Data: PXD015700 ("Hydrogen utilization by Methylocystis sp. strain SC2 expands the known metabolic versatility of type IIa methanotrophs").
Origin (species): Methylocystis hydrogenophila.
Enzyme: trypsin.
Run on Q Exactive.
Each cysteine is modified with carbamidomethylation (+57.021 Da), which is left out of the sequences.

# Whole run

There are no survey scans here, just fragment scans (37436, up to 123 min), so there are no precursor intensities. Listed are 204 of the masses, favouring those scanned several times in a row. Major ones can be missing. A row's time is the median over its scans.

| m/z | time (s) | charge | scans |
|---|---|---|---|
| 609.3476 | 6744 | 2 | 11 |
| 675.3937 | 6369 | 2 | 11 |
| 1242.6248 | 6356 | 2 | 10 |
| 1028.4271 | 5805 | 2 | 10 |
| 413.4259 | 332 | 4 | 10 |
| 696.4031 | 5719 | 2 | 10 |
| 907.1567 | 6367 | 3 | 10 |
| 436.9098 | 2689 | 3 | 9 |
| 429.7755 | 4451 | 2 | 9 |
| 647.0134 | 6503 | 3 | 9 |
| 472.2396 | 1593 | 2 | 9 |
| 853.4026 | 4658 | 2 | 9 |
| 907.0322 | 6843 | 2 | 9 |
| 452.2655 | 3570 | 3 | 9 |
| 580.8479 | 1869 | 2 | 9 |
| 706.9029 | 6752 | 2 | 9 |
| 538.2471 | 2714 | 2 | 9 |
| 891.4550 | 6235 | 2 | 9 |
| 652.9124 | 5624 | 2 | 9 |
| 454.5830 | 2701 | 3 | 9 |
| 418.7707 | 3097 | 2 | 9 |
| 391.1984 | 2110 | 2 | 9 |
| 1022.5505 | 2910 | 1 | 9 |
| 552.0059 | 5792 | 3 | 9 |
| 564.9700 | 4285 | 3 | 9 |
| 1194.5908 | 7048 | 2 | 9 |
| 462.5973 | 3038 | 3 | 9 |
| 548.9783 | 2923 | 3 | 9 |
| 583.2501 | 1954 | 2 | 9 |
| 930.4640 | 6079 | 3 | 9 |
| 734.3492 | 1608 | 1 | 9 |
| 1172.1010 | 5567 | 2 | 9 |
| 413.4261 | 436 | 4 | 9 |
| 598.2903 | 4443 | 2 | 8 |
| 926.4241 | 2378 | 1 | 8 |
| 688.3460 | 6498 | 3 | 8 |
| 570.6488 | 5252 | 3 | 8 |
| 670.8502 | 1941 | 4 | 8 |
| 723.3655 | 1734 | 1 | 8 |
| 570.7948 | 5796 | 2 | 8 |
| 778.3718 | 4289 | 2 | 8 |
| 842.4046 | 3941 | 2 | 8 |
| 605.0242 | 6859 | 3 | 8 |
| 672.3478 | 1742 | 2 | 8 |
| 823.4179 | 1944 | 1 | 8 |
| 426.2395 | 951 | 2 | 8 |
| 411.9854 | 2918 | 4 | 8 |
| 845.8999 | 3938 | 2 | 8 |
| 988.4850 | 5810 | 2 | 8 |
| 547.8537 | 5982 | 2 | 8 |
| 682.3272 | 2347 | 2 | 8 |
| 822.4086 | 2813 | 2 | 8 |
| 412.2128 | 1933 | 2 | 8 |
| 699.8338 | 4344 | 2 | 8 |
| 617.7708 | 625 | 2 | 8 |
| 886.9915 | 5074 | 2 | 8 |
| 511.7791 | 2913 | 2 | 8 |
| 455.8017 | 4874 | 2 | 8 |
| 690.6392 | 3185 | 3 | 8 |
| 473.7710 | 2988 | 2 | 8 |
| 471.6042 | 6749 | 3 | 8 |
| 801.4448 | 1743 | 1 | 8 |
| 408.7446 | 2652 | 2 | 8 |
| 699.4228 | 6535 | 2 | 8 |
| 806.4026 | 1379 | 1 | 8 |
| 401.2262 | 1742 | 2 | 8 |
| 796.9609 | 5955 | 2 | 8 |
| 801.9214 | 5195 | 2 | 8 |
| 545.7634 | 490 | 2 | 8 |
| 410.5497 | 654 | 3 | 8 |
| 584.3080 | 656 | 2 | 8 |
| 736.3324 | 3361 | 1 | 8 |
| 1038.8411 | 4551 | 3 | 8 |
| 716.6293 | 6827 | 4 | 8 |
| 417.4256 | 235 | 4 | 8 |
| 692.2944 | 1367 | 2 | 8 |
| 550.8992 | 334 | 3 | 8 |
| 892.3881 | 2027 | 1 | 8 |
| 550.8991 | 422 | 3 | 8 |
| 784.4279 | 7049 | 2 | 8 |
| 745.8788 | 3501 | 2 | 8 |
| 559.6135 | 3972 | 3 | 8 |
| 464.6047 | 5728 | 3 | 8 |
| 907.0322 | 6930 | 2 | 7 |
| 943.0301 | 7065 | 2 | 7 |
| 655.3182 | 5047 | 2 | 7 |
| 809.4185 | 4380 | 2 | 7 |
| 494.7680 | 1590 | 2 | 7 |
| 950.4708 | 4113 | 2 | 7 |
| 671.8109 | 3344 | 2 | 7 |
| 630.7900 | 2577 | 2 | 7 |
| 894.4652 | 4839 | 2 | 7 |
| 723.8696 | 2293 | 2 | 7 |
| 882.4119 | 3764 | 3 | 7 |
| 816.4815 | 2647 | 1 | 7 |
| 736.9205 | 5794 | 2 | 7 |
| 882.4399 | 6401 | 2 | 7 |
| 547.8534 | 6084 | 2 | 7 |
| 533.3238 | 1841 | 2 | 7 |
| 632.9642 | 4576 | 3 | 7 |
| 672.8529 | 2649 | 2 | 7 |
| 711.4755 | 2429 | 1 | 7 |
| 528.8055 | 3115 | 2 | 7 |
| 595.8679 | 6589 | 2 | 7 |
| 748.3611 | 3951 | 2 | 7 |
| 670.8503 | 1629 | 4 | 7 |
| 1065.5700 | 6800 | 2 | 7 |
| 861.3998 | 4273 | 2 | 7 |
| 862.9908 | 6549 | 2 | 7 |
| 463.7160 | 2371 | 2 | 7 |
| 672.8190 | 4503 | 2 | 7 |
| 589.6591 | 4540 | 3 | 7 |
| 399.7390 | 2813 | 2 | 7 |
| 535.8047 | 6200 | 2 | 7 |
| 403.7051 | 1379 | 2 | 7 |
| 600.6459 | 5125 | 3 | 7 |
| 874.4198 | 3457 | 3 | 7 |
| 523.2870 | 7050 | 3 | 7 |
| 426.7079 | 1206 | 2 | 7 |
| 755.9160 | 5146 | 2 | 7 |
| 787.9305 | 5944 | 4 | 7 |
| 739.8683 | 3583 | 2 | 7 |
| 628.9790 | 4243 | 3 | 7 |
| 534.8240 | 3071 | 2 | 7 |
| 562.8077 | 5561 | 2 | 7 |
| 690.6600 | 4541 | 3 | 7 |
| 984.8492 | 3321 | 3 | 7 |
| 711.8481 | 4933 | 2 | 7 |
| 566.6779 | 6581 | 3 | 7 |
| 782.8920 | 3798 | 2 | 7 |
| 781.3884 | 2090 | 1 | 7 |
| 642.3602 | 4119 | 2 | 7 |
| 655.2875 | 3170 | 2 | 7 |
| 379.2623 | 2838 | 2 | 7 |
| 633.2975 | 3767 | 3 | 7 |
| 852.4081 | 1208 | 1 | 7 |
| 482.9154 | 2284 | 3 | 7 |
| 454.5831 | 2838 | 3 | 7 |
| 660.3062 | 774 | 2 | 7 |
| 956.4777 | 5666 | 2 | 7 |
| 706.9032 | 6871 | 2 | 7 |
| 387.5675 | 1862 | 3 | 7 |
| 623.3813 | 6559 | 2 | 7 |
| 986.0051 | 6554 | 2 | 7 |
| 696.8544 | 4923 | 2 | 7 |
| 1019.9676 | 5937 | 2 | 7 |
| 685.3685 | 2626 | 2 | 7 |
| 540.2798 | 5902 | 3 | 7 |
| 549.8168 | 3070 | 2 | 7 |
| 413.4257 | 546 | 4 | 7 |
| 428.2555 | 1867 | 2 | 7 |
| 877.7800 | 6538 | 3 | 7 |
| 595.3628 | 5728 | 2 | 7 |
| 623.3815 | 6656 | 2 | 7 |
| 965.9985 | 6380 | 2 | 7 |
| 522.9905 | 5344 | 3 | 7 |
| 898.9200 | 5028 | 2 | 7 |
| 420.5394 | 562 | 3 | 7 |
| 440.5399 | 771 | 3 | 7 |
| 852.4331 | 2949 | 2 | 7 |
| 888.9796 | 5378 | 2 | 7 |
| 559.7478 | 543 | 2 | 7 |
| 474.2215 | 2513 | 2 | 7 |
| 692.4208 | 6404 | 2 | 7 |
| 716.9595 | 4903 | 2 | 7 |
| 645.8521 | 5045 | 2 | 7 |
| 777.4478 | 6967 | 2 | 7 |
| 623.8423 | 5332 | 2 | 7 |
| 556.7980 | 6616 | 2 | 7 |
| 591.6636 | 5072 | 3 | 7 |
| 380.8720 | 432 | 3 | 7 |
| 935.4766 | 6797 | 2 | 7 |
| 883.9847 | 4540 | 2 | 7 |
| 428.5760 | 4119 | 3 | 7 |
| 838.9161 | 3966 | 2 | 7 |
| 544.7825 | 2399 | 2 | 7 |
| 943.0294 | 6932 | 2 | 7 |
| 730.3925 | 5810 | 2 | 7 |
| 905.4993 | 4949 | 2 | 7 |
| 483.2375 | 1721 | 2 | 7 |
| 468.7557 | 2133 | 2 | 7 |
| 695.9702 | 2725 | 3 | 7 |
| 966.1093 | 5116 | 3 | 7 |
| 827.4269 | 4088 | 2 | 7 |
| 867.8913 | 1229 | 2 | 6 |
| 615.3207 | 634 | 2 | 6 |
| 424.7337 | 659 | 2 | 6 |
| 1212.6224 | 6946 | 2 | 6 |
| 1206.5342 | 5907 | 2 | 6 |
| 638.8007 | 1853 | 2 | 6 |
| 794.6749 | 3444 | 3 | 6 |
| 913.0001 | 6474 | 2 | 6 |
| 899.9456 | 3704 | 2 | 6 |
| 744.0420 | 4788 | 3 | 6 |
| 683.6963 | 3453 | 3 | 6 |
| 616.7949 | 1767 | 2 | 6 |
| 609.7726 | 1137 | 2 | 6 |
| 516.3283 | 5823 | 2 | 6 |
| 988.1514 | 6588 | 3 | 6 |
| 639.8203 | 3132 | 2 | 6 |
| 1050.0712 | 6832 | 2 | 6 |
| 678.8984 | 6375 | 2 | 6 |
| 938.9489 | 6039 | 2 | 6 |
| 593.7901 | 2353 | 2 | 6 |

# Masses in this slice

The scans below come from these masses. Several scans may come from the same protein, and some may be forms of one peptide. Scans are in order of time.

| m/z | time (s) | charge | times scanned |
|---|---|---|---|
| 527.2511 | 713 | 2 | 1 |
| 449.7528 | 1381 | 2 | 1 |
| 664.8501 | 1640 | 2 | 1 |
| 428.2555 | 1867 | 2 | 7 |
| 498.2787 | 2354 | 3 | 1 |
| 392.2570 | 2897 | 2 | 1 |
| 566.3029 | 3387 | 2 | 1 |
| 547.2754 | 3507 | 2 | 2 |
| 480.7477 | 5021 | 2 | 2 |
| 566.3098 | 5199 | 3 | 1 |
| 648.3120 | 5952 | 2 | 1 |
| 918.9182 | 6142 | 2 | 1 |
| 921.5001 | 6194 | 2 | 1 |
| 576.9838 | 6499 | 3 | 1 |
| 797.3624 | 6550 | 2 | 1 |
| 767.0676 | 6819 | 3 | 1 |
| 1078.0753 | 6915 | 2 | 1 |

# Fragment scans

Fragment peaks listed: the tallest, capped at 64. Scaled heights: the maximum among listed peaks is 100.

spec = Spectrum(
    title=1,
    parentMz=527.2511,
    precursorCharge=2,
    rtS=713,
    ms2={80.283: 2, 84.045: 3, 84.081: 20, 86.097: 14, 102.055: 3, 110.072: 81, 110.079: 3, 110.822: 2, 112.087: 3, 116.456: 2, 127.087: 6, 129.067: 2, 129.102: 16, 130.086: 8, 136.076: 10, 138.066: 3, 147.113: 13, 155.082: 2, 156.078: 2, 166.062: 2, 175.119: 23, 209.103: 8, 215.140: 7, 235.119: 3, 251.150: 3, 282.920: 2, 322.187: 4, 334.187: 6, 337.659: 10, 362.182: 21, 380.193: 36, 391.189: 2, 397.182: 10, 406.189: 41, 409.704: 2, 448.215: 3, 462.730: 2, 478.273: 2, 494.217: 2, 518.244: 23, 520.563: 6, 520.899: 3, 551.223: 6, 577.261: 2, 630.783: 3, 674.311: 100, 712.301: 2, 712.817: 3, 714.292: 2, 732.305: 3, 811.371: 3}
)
What each peak is: y1 +R at 175.12, y4 +SAD at 448.22, y5 +E at 577.26, y6 +P at 674.31, y6^2 at 337.66, y7 +H at 811.37, y7^2 at 406.19, y8^2 +L at 462.73, b3 +ELH at 380.19, y7-H2O^2 at 397.18, b3-H2O at 362.18, a1 at 102.06, a2 at 215.14, p-H2O^2 at 518.24, int HP at 235.12, int LH at 251.15, imm. E-H2O at 84.05, imm. L/I at 86.10, imm. H at 110.07, imm. R-NH3 at 112.09
Assignment: ELHPESADR - 95%
Protein: a variant or close relative of Glycosyltransferase family 4 protein (F7D13_08940, A0ABX6EI84, Methylocystis rosea)

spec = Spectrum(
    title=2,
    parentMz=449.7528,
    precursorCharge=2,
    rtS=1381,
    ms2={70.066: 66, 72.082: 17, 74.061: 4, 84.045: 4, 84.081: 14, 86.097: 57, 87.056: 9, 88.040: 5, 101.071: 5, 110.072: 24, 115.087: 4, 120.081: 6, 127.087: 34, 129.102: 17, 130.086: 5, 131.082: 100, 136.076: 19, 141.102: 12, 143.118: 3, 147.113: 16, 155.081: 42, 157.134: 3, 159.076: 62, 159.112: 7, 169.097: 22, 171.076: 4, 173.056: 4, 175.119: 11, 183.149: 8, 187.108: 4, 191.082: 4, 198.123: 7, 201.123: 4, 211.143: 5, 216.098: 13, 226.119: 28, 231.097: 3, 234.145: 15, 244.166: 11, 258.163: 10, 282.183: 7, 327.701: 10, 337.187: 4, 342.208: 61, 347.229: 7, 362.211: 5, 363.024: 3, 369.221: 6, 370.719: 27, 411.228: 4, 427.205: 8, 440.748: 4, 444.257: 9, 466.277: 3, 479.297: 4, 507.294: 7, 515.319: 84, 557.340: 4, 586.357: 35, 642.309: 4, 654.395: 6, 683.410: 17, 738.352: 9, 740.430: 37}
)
What each peak is: y1 +K at 147.11, y2 +S at 234.15, y3 +I at 347.23, y5 +PA at 515.32, y5^2 at 258.16, y6 +A at 586.36, y7 +P at 683.41, y7^2 at 342.21, y8 +G at 740.43, y8^2 at 370.72, b2 +SA at 159.08, b3 +G at 216.10, y1-H2O at 129.10, y1-NH3 at 130.09, a2 at 131.08, p-H2O^2 at 440.75, int GP-CO at 127.09, int PA-CO at 141.10, int GP at 155.08, int PA at 169.10, int IS at 201.12, int AGP at 226.12, int PAI at 282.18, int PAPA at 337.19, imm. P at 70.07, imm. K-NH3 at 84.08, imm. L/I at 86.10
Assignment: SAGPAPAISK - 99%
Protein: Glycoside hydrolase family 2 (F7D13_12780, A0ABX6ELP5, Methylocystis rosea)

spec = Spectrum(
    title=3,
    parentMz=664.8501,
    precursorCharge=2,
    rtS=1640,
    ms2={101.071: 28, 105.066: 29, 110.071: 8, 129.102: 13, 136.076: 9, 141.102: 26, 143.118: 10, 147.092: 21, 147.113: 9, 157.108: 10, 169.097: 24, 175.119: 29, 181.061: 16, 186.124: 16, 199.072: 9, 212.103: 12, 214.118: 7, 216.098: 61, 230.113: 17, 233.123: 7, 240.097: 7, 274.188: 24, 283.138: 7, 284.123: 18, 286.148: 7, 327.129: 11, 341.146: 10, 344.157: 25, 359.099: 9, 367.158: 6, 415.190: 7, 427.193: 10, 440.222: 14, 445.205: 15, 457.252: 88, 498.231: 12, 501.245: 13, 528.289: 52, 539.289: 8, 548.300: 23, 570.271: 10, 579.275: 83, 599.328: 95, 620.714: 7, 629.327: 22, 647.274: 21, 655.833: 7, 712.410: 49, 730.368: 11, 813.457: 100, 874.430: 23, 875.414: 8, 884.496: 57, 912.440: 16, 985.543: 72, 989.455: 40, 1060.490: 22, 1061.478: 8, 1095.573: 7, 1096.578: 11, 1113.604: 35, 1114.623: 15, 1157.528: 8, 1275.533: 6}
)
What each peak is: y1 +R at 175.12, y4 +PGQ at 457.25, y5 +A at 528.29, y6 +A at 599.33, y7 +I at 712.41, y8 +T at 813.46, y9 +A at 884.50, y10 +T at 985.54, y11 +Q at 1113.60, b2 +SQ at 216.10, b3 +Q at 344.16, b4 +T at 445.21, b7 +ATI at 730.37, y1-H2O at 157.11, y2-NH3 at 286.15, y4-NH3 at 440.22, y11-NH3 at 1096.58, y11-H2O^2 at 548.30, b2-NH3 at 199.07, b3-NH3 at 327.13, b4-H2O at 427.19, b5-H2O at 498.23, int AP-CO at 141.10, int AP at 169.10, int QT-H2O at 212.10, int QT at 230.11, int PGQ at 283.14, imm. Q at 101.07
Assignment: SQQTATIAAPGQR - 99%
Protein: Glycosyltransferase family 4 protein (F7D13_08940, A0ABX6EI84, Methylocystis rosea)

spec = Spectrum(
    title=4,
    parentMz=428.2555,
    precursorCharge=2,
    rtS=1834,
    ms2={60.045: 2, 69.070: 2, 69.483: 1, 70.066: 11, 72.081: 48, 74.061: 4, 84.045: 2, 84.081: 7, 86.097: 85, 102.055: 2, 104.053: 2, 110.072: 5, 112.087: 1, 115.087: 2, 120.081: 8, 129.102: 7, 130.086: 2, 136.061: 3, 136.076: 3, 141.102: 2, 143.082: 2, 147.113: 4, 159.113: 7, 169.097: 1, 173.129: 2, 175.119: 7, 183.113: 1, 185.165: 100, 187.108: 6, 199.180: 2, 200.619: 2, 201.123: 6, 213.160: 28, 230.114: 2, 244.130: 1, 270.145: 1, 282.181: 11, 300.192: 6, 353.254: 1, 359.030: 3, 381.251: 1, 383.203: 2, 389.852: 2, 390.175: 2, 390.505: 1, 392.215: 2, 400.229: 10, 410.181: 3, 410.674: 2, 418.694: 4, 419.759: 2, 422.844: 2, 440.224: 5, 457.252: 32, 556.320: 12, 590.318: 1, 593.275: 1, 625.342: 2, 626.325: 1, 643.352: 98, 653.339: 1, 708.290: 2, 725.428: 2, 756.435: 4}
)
What each peak is: y1 +R at 175.12, y4 +PGA at 400.23, y4^2 at 200.62, y5 +G at 457.25, y6 +V at 556.32, y7 +S at 643.35, y8 +I at 756.44, b2 +VI at 213.16, b3 +S at 300.19, y4-NH3 at 383.20, y5-NH3 at 440.22, y7-H2O at 625.34, y7-NH3 at 626.33, b3-H2O at 282.18, b4-H2O at 381.25, a2 at 185.17, int SV-CO at 159.11, int SV-H2O at 169.10, int IS-CO at 173.13, int IS-H2O at 183.11, int SV at 187.11, int IS at 201.12, int SVG at 244.13, imm. S at 60.05, imm. P at 70.07, imm. V at 72.08, imm. L/I at 86.10, imm. R-NH3 at 112.09
Assignment: VISVGPGAR - 99%
Protein: Co-chaperonin GroES (groES, A0A3G8M9Q0, Methylocystis rosea)

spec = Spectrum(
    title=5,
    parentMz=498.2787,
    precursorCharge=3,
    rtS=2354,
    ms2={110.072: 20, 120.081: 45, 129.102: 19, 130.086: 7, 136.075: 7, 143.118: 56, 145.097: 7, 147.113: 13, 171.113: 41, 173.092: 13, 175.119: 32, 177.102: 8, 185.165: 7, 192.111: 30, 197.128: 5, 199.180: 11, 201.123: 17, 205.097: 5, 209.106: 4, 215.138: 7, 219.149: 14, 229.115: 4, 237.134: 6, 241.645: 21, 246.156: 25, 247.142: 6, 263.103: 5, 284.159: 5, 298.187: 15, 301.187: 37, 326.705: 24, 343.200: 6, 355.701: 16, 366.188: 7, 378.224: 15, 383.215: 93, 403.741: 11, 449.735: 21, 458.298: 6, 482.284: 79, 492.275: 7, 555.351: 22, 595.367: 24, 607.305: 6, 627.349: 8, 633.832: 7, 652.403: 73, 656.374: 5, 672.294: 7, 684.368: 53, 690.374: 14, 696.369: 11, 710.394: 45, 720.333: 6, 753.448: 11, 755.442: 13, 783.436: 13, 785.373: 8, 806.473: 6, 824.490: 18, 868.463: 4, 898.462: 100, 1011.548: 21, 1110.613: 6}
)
What each peak is: y1 +R at 175.12, y2 +A at 246.16, y3 +H at 383.22, y3^2 at 192.11, y4 +V at 482.28, y4^2 at 241.65, y5 +I at 595.37, y5^2 at 298.19, y6 +D at 710.39, y6^2 at 355.70, y11^2 at 633.83, y12^2 +I at 690.37, b5 at 627.35, b6 +G at 684.37, b7 +V at 783.44, b8 +D at 898.46, b8^2 at 449.74, b9 +I at 1011.55, b10 +V at 1110.61, y3-NH3 at 366.19, a2 at 199.18, a6 at 656.37, a7 at 755.44, p-H2O^3 at 492.28, int VH at 237.13, imm. H at 110.07
Assignment: IIRDEGVDIVHAR - 95%
Protein: Glycosyltransferase family 4 protein (F7D13_08940, A0ABX6EI84, Methylocystis rosea)

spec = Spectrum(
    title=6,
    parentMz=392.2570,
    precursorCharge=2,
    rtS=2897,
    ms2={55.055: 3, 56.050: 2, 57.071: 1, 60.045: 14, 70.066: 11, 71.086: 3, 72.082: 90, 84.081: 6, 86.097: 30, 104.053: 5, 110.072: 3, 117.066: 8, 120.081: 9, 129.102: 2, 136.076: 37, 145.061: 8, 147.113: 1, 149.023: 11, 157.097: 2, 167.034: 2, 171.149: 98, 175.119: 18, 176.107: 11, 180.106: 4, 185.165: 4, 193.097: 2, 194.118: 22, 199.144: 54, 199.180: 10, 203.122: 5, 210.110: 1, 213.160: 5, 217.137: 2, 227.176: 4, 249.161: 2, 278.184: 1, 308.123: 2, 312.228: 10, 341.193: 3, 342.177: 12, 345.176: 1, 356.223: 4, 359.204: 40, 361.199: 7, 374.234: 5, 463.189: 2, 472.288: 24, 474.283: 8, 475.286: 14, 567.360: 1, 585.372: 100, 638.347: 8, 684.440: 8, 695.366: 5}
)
What each peak is: y1 +R at 175.12, y3 +PS at 359.20, y4 +L at 472.29, y5 +L at 585.37, y6 +V at 684.44, b2 +VV at 199.14, b3 +L at 312.23, y3-H2O at 341.19, y3-NH3 at 342.18, y5-H2O at 567.36, a2 at 171.15, int VL-CO at 185.17, int LL-CO at 199.18, int VL at 213.16, int LL at 227.18, imm. S at 60.05, imm. P at 70.07, imm. V at 72.08, imm. L/I at 86.10
Assignment: VVLLPSR - 99%
Protein: Glycosyltransferase family 4 protein (F7D13_08940, A0ABX6EI84, Methylocystis rosea)

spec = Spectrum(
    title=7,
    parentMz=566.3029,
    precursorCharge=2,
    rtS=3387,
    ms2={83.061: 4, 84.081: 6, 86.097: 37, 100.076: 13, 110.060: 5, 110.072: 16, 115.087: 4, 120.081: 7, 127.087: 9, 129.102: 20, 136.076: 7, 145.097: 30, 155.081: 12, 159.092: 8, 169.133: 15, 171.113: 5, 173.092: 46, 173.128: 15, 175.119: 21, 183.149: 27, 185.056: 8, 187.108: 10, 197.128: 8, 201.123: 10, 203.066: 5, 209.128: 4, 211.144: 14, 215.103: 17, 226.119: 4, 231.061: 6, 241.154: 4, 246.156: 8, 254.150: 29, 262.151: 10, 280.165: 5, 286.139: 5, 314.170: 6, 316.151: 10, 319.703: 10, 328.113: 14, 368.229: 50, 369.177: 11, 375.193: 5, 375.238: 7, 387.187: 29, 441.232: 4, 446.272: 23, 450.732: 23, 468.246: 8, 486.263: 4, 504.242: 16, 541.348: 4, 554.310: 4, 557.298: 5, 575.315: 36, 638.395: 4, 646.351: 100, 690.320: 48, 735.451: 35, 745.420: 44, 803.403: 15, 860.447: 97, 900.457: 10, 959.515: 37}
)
What each peak is: y1 +R at 175.12, y2 +S at 262.15, y3 +L at 375.24, y4 +A at 446.27, y5 +E at 575.32, y6 +A at 646.35, y7 +V at 745.42, y8 +D at 860.45, y9 +V at 959.52, b2 +AT at 173.09, b4 +VD at 387.19, b6 +VA at 557.30, b2-H2O at 155.08, b3-H2O at 254.15, b4-H2O at 369.18, b5-H2O at 468.25, a2 at 145.10, int VA at 171.11, int TV-CO at 173.13, int VD-CO at 187.11, int TV at 201.12, int VD at 215.10, int DVA at 286.14, int VDV at 314.17, int TVD at 316.15, imm. L/I at 86.10
Assignment: ATVDVAEALSR - 99%
Protein: Glycosyltransferase family 4 protein (F7D13_08940, A0ABX6EI84, Methylocystis rosea)
Likely also present: DDPLWEEAR (2+, m/z 565.76): b2 at 231.06, y2 at 246.16, b3 at 328.11, y4 at 504.24, y5 at 690.32, y6 at 803.40, y7 at 900.46

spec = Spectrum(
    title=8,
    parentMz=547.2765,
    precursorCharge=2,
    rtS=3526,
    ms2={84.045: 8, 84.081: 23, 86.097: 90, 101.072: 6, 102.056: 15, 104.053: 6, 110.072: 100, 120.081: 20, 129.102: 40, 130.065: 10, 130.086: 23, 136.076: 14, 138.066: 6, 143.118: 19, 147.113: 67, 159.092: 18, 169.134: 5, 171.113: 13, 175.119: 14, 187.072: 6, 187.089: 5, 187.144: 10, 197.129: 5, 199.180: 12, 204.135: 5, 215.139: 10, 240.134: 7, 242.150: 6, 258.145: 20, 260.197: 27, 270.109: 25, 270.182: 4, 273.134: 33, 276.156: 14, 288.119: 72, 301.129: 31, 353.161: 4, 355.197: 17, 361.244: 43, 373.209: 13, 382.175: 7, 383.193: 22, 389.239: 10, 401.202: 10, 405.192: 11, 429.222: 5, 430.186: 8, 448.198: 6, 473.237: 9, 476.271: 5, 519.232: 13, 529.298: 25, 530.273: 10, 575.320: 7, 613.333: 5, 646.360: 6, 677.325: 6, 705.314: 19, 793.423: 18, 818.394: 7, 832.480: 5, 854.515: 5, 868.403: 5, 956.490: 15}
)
What each peak is: y1 +K at 147.11, y2 +E at 276.16, y3 +I at 389.24, y4 +W at 575.32, y5 +A at 646.36, y6 +F at 793.42, y7 +Y at 956.49, b2 +HY at 301.13, b3 +F at 448.20, b4 +A at 519.23, b5 +W at 705.31, b5^2 at 353.16, b6 +I at 818.39, y1-H2O at 129.10, y1-NH3 at 130.09, y2-H2O at 258.15, b3-H2O at 430.19, a2 at 273.13, int YFA at 382.18, int FAW at 405.19, imm. E-H2O at 84.05, imm. K-NH3 at 84.08, imm. L/I at 86.10, imm. E at 102.06, imm. H at 110.07, imm. F at 120.08, imm. Y at 136.08, imm. W at 159.09
Assignment: HYFAWIEK - 99%
Protein: Class I SAM-dependent methyltransferase (F7D13_11825, A0ABX6EJ91, Methylocystis rosea)

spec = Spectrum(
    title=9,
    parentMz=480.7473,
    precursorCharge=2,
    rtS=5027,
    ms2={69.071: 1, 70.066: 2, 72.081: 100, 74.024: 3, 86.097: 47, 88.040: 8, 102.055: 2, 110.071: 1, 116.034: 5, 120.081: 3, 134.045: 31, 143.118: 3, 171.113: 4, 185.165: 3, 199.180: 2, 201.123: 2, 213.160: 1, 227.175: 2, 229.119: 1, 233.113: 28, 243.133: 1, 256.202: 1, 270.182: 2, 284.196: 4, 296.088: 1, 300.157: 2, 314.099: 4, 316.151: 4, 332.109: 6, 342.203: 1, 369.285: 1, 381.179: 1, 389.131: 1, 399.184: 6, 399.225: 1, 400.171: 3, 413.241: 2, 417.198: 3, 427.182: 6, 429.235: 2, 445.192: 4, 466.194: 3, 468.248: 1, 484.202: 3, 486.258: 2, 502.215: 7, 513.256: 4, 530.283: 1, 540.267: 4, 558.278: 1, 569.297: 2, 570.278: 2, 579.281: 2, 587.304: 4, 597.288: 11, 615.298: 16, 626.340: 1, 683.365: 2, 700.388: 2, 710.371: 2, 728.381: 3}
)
What each peak is: y1 +D at 134.05, y2 +V at 233.11, b3 +ESD at 332.11, b4 +I at 445.19, b5 +L at 558.28, b6 +G at 615.30, b7 +I at 728.38, y1-H2O at 116.03, b3-H2O at 314.10, b4-H2O at 427.18, b5-H2O at 540.27, b6-H2O at 597.29, b7-H2O at 710.37, a1 at 102.06, a4 at 417.20, a5 at 530.28, a6 at 587.30, a7 at 700.39, int LG-CO at 143.12, int LG at 171.11, int IV-CO at 185.17, int IL-CO at 199.18, int DI-CO at 201.12, int IV at 213.16, int IL at 227.18, int DI at 229.12, int GIV at 270.18, int ILG at 284.20, int SDI at 316.15, int DIL at 342.20, int DILG at 399.23, int SDIL at 429.24, imm. V at 72.08, imm. L/I at 86.10, imm. D at 88.04
Assignment: ESDILGIVD - 99%
Protein: Co-chaperonin GroES (groES, A0A3G8M9Q0, Methylocystis rosea)

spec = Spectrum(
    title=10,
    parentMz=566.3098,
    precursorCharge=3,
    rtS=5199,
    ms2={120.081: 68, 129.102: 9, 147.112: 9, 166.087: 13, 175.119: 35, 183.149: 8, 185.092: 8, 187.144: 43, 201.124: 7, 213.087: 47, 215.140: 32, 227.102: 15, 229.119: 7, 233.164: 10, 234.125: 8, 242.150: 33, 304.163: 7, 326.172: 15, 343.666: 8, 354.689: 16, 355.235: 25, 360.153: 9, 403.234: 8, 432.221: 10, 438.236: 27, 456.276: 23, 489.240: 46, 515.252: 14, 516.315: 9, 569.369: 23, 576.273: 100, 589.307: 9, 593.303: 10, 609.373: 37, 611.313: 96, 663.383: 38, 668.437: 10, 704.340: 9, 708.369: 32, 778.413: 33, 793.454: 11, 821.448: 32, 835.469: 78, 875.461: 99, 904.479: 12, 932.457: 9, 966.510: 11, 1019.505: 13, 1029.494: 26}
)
What each peak is: y1 +R at 175.12, y2 +E at 304.16, y4 +GA at 432.22, y5 +G at 489.24, y6 +S at 576.27, y7 +Q at 704.34, y9 +DL at 932.46, y10 +P at 1029.49, y10^2 at 515.25, b2 +TI at 215.14, b4 +LQ at 456.28, b5 +I at 569.37, b6 +V at 668.44, y7-H2O^2 at 343.67, a2 at 187.14, int PDL at 326.17, int ILQ at 355.24
Assignment: TILQIVPDLQSGGAER - 99%
Protein: Glycosyltransferase family 4 protein (F7D13_08940, A0ABX6EI84, Methylocystis rosea)
Likely also present: ERPLDPLPDFIVER (3+, m/z 565.97): y3 at 403.23, y4 at 516.32, b5 at 611.31, y5 at 663.38, b6 at 708.37, y6 at 778.41, b7 at 821.45, y7 at 875.46

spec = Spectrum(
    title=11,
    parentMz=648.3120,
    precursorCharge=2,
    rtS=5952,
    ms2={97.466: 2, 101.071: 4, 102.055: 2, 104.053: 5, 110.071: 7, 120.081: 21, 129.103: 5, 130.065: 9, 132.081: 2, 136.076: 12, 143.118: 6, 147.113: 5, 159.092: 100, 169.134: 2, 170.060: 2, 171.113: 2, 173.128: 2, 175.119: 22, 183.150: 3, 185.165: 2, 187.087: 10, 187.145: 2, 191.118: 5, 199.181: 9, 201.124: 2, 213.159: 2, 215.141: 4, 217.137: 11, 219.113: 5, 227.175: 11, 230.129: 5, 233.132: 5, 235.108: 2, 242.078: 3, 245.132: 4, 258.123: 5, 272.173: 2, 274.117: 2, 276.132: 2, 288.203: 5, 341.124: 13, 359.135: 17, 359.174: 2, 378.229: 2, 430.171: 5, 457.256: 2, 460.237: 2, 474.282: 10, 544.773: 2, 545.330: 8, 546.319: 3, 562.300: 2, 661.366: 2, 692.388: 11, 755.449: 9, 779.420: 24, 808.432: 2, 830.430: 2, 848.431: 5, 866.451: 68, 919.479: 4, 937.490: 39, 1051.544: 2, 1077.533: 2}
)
What each peak is: y1 +R at 175.12, y2 +L at 288.20, y3 +W at 474.28, y5 +FA at 692.39, y6 +S at 779.42, y7 +S at 866.45, y8 +A at 937.49, b3 +GDW at 359.14, b4 +A at 430.17, y3-NH3 at 457.26, y8-H2O at 919.48, b3-H2O at 341.12, int FA-CO at 191.12, int FA at 219.11, int WA-CO at 230.13, int SF at 235.11, int WA at 258.12, imm. F at 120.08, imm. W at 159.09
Assignment: GDWASSFAWLR - 99%
Protein: Glycoside hydrolase family 2 (F7D13_12780, A0ABX6ELP5, Methylocystis rosea)

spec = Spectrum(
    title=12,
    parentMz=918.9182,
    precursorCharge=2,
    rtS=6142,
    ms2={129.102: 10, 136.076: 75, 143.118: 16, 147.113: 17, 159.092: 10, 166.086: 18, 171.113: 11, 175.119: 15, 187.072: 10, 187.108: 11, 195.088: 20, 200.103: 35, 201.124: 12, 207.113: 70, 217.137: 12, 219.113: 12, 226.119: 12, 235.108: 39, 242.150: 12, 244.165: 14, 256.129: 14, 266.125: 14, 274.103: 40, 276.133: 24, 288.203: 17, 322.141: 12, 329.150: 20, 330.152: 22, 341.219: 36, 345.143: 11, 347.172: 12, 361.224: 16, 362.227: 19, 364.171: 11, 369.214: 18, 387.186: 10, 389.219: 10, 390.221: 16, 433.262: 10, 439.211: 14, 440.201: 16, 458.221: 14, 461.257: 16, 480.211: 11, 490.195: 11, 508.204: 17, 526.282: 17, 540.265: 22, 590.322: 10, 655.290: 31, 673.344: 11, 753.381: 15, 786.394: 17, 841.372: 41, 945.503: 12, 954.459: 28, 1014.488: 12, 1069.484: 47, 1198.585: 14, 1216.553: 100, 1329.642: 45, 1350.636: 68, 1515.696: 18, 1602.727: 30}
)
What each peak is: y1 +K at 147.11, y4 +TYE at 540.27, y5 +D at 655.29, y6 +W at 841.37, y7 +L at 954.46, y8 +D at 1069.48, y9 +F at 1216.55, y10 +I at 1329.64, y12 +GE at 1515.70, y13 +S at 1602.73, b2 +AY at 235.11, b3 +S at 322.14, b5 +GE at 508.20, y1-H2O at 129.10, b5-H2O at 490.20, a2 at 207.11, a5 at 480.21, int GE at 187.07, int SGE at 274.10, int SGEI at 387.19, imm. Y at 136.08, imm. W at 159.09
Assignment: AYSGEIFDLWDTYEK - 99%
Protein: Class I SAM-dependent methyltransferase (F7D13_11825, A0ABX6EJ91, Methylocystis rosea)

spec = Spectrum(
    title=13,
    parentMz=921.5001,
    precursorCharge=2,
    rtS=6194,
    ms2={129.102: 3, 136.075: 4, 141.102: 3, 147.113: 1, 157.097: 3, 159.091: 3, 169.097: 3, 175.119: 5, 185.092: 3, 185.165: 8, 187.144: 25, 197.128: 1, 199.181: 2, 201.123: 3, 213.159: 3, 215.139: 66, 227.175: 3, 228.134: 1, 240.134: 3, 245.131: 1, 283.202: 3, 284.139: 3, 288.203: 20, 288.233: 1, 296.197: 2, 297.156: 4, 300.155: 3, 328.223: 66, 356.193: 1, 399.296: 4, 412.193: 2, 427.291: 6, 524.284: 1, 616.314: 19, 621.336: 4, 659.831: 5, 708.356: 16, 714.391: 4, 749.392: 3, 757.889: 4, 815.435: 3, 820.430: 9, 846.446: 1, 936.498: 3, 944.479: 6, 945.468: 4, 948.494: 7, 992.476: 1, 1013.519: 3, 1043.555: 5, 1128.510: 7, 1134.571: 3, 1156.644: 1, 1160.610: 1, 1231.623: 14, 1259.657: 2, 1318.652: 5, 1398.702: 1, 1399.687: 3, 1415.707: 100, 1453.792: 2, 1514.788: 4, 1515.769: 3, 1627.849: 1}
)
What each peak is: y1 +R at 175.12, y2 +L at 288.20, y5 +FAD at 621.34, y6 +Q at 749.39, y7 +A at 820.43, y8 +Q at 948.49, y9 +W at 1134.57, y10 +P at 1231.62, y10^2 at 616.31, y11 +S at 1318.65, y11^2 at 659.83, y12 +P at 1415.71, y12^2 at 708.36, y13 +V at 1514.79, y13^2 at 757.89, y14 +L at 1627.85, b2 +TI at 215.14, b3 +L at 328.22, b4 +V at 427.29, b2-H2O at 197.13, a2 at 187.14, a4 at 399.30, int PS-CO at 157.10, int PS at 185.09, int LV-CO at 185.17, int IL-CO at 199.18, int LV at 213.16, int IL at 227.18, int PW at 284.14, int ADL at 300.16, imm. W at 159.09
Assignment: TILVPSPWQAQFADLR - 99%
Protein: Glycoside hydrolase family 2 (F7D13_12780, A0ABX6ELP5, Methylocystis rosea)

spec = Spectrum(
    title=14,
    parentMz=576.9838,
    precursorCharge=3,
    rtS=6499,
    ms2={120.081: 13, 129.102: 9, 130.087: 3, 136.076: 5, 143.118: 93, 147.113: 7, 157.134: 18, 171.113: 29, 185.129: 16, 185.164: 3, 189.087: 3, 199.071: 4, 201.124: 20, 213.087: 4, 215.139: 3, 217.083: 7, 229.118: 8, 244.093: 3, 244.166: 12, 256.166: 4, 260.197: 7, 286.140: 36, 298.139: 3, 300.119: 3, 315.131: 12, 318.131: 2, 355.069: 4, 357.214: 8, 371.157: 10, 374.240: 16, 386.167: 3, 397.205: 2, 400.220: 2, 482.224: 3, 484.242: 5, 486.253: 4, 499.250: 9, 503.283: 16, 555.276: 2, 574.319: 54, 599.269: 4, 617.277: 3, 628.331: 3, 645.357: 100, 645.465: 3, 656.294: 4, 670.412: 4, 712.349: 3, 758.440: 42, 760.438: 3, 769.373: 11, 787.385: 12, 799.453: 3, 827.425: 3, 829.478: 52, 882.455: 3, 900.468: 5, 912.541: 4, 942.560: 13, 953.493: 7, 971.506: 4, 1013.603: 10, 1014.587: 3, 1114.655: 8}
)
What each peak is: no assignments
Assignment: no confident match

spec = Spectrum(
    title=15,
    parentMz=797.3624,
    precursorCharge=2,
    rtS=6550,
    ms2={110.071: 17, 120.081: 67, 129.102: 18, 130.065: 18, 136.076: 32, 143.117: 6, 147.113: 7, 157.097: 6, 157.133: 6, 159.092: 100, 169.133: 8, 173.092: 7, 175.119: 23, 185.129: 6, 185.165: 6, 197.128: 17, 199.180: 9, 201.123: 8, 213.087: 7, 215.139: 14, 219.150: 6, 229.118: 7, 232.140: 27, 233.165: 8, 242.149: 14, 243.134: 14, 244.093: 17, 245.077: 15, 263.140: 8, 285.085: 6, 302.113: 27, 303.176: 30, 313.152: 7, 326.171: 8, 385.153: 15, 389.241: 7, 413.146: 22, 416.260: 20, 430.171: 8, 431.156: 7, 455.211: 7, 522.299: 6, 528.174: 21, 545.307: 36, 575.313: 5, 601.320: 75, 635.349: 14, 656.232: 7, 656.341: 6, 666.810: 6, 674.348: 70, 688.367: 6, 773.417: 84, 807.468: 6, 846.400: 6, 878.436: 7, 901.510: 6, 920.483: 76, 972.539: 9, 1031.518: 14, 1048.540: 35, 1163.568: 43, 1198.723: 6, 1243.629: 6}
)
What each peak is: y1 +R at 175.12, y2 +G at 232.14, y3 +A at 303.18, y4 +L at 416.26, y5 +E at 545.31, y6 +E at 674.35, y7 +V at 773.42, y8 +F at 920.48, y9 +Q at 1048.54, y10 +D at 1163.57, b2 +ED at 245.08, b3 +W at 431.16, y6-H2O at 656.34, y9-NH3 at 1031.52, y11-NH3^2 at 666.81, b3-H2O at 413.15, b4-H2O at 528.17, b5-H2O at 656.23, int LA-CO at 157.13, int LA at 185.13, int VE-CO at 201.12, int EL-CO at 215.14, int VE at 229.12, int LAG at 242.15, int EL at 243.13, int DQ at 244.09, int DW at 302.11, int WDQ at 430.17, imm. F at 120.08, imm. W at 159.09
Assignment: EDWDQFVEELAGR - 99%
Protein: Glycoside hydrolase family 2 (F7D13_12780, A0ABX6ELP5, Methylocystis rosea)

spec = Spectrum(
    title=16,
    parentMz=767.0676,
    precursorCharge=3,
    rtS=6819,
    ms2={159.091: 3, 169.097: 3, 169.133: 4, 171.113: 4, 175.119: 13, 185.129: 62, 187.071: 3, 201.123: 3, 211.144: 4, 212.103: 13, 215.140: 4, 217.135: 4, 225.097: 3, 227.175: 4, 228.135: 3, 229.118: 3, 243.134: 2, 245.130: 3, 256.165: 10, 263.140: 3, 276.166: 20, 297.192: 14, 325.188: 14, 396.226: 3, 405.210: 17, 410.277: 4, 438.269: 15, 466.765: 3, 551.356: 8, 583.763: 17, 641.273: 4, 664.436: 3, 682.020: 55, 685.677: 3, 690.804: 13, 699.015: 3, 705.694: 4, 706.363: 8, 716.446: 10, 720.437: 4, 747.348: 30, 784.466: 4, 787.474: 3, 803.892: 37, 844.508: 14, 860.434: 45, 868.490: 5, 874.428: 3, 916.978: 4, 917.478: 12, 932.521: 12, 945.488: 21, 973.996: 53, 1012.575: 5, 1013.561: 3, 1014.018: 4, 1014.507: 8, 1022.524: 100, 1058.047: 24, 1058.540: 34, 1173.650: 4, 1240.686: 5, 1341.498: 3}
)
What each peak is: y1 +R at 175.12, y2 +T at 276.17, y3 +E at 405.21, y9^2 at 583.76, y10^2 +D at 641.27, y11^2 +V at 690.80, y12^2 +L at 747.35, y13^2 +L at 803.89, y14^2 +L at 860.43, y15^2 +L at 916.98, y16^2 +G at 945.49, y17^2 +G at 974.00, y18^2 +P at 1022.52, y18^3 at 682.02, y19^2 +A at 1058.05, y19^3 at 705.69, b2 +AL at 185.13, b3 +A at 256.17, y18-NH3^2 at 1014.02, int AP at 169.10, int GL at 171.11, int PGG at 212.10, int LL at 227.18, int GGL at 228.14, int PGGL at 325.19, int PGGLL at 438.27, int PGGLLL at 551.36, y19^2 M+1 at 1058.54
Assignment: ALAPGGLLLLVDTMREEDETR - 99%
Protein: Class I SAM-dependent methyltransferase (F7D13_11825, A0ABX6EJ91, Methylocystis rosea)

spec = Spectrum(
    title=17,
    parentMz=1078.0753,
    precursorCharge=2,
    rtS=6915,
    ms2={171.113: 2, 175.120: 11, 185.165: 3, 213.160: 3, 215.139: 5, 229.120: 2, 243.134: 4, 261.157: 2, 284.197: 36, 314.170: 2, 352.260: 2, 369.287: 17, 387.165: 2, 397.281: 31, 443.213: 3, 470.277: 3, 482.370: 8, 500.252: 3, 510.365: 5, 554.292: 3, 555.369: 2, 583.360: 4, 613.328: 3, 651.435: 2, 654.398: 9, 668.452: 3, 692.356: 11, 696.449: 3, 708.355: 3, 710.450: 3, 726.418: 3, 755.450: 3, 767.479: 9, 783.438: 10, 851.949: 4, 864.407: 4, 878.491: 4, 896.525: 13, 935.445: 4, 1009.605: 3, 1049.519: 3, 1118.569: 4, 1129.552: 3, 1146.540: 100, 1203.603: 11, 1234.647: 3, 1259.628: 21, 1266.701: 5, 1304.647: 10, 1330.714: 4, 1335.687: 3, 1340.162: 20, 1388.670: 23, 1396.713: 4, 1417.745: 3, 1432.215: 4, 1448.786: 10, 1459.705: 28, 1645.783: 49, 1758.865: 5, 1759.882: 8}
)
What each peak is: y1 +R at 175.12, y6 at 692.36, y8 +GD at 864.41, y9 +A at 935.45, y11 +PN at 1146.54, y12 +L at 1259.63, y13 +E at 1388.67, y14 +A at 1459.71, y15 +W at 1645.78, y16 +I at 1758.87, b2 +LG at 171.11, b3 +L at 284.20, b4 +L at 397.28, b5 +I at 510.37, b6 +W at 696.45, b7 +A at 767.48, b8 +E at 896.53, b9 +L at 1009.61, a4 at 369.29, a5 at 482.37, a6 at 668.45, int EL-CO at 215.14, int EL at 243.13, int AEL at 314.17, int WAE at 387.17, int IWAE at 500.25, y16 M+1 at 1759.88
Assignment: LGLLIWAELPNAGDSTELSR - 99%
Protein: Glycoside hydrolase family 2 (F7D13_12780, A0ABX6ELP5, Methylocystis rosea)

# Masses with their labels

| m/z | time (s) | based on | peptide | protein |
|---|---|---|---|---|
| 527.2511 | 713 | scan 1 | ELHPESADR | a variant or close relative of Glycosyltransferase family 4 protein (A0ABX6EI84) |
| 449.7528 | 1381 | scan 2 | SAGPAPAISK | Glycoside hydrolase family 2 (A0ABX6ELP5) |
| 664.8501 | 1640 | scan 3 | SQQTATIAAPGQR | Glycosyltransferase family 4 protein (A0ABX6EI84) |
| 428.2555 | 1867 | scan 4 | VISVGPGAR | groES |
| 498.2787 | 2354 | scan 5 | IIRDEGVDIVHAR | Glycosyltransferase family 4 protein (A0ABX6EI84) |
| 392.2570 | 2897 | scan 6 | VVLLPSR | Glycosyltransferase family 4 protein (A0ABX6EI84) |
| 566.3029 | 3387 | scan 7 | ATVDVAEALSR | Glycosyltransferase family 4 protein (A0ABX6EI84) |
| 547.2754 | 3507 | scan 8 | HYFAWIEK | Class I SAM-dependent methyltransferase (A0ABX6EJ91) |
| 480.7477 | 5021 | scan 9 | ESDILGIVD | groES |
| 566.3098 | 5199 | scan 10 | TILQIVPDLQSGGAER | Glycosyltransferase family 4 protein (A0ABX6EI84) |
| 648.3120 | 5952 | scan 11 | GDWASSFAWLR | Glycoside hydrolase family 2 (A0ABX6ELP5) |
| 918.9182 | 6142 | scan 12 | AYSGEIFDLWDTYEK | Class I SAM-dependent methyltransferase (A0ABX6EJ91) |
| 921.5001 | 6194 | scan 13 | TILVPSPWQAQFADLR | Glycoside hydrolase family 2 (A0ABX6ELP5) |
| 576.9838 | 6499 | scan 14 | no label | - |
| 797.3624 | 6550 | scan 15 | EDWDQFVEELAGR | Glycoside hydrolase family 2 (A0ABX6ELP5) |
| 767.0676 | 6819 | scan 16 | ALAPGGLLLLVDTMREEDETR | Class I SAM-dependent methyltransferase (A0ABX6EJ91) |
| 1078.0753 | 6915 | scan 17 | LGLLIWAELPNAGDSTELSR | Glycoside hydrolase family 2 (A0ABX6ELP5) |

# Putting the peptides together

- Scans 1, 3, 5, 6, 7 and 10: 6 peptides of Glycosyltransferase family 4 protein (F7D13_08940, A0ABX6EI84, Methylocystis rosea) or of its close relatives.
- Scans 2, 11, 13, 15 and 17: 5 peptides of Glycoside hydrolase family 2 (F7D13_12780, A0ABX6ELP5, Methylocystis rosea). These scans cover residues 28-43, 333-352, 442-454, 787-797 and 894-903 of its 912 residues.
- Scans 4 and 9: 2 peptides of Co-chaperonin GroES (groES, A0A3G8M9Q0, Methylocystis rosea). These scans cover residues 40-48 and 87-95 of its 95 residues.
- Scans 8, 12 and 16: 3 peptides of Class I SAM-dependent methyltransferase (F7D13_11825, A0ABX6EJ91, Methylocystis rosea). These scans cover residues 8-22, 144-164 and 170-177 of its 235 residues.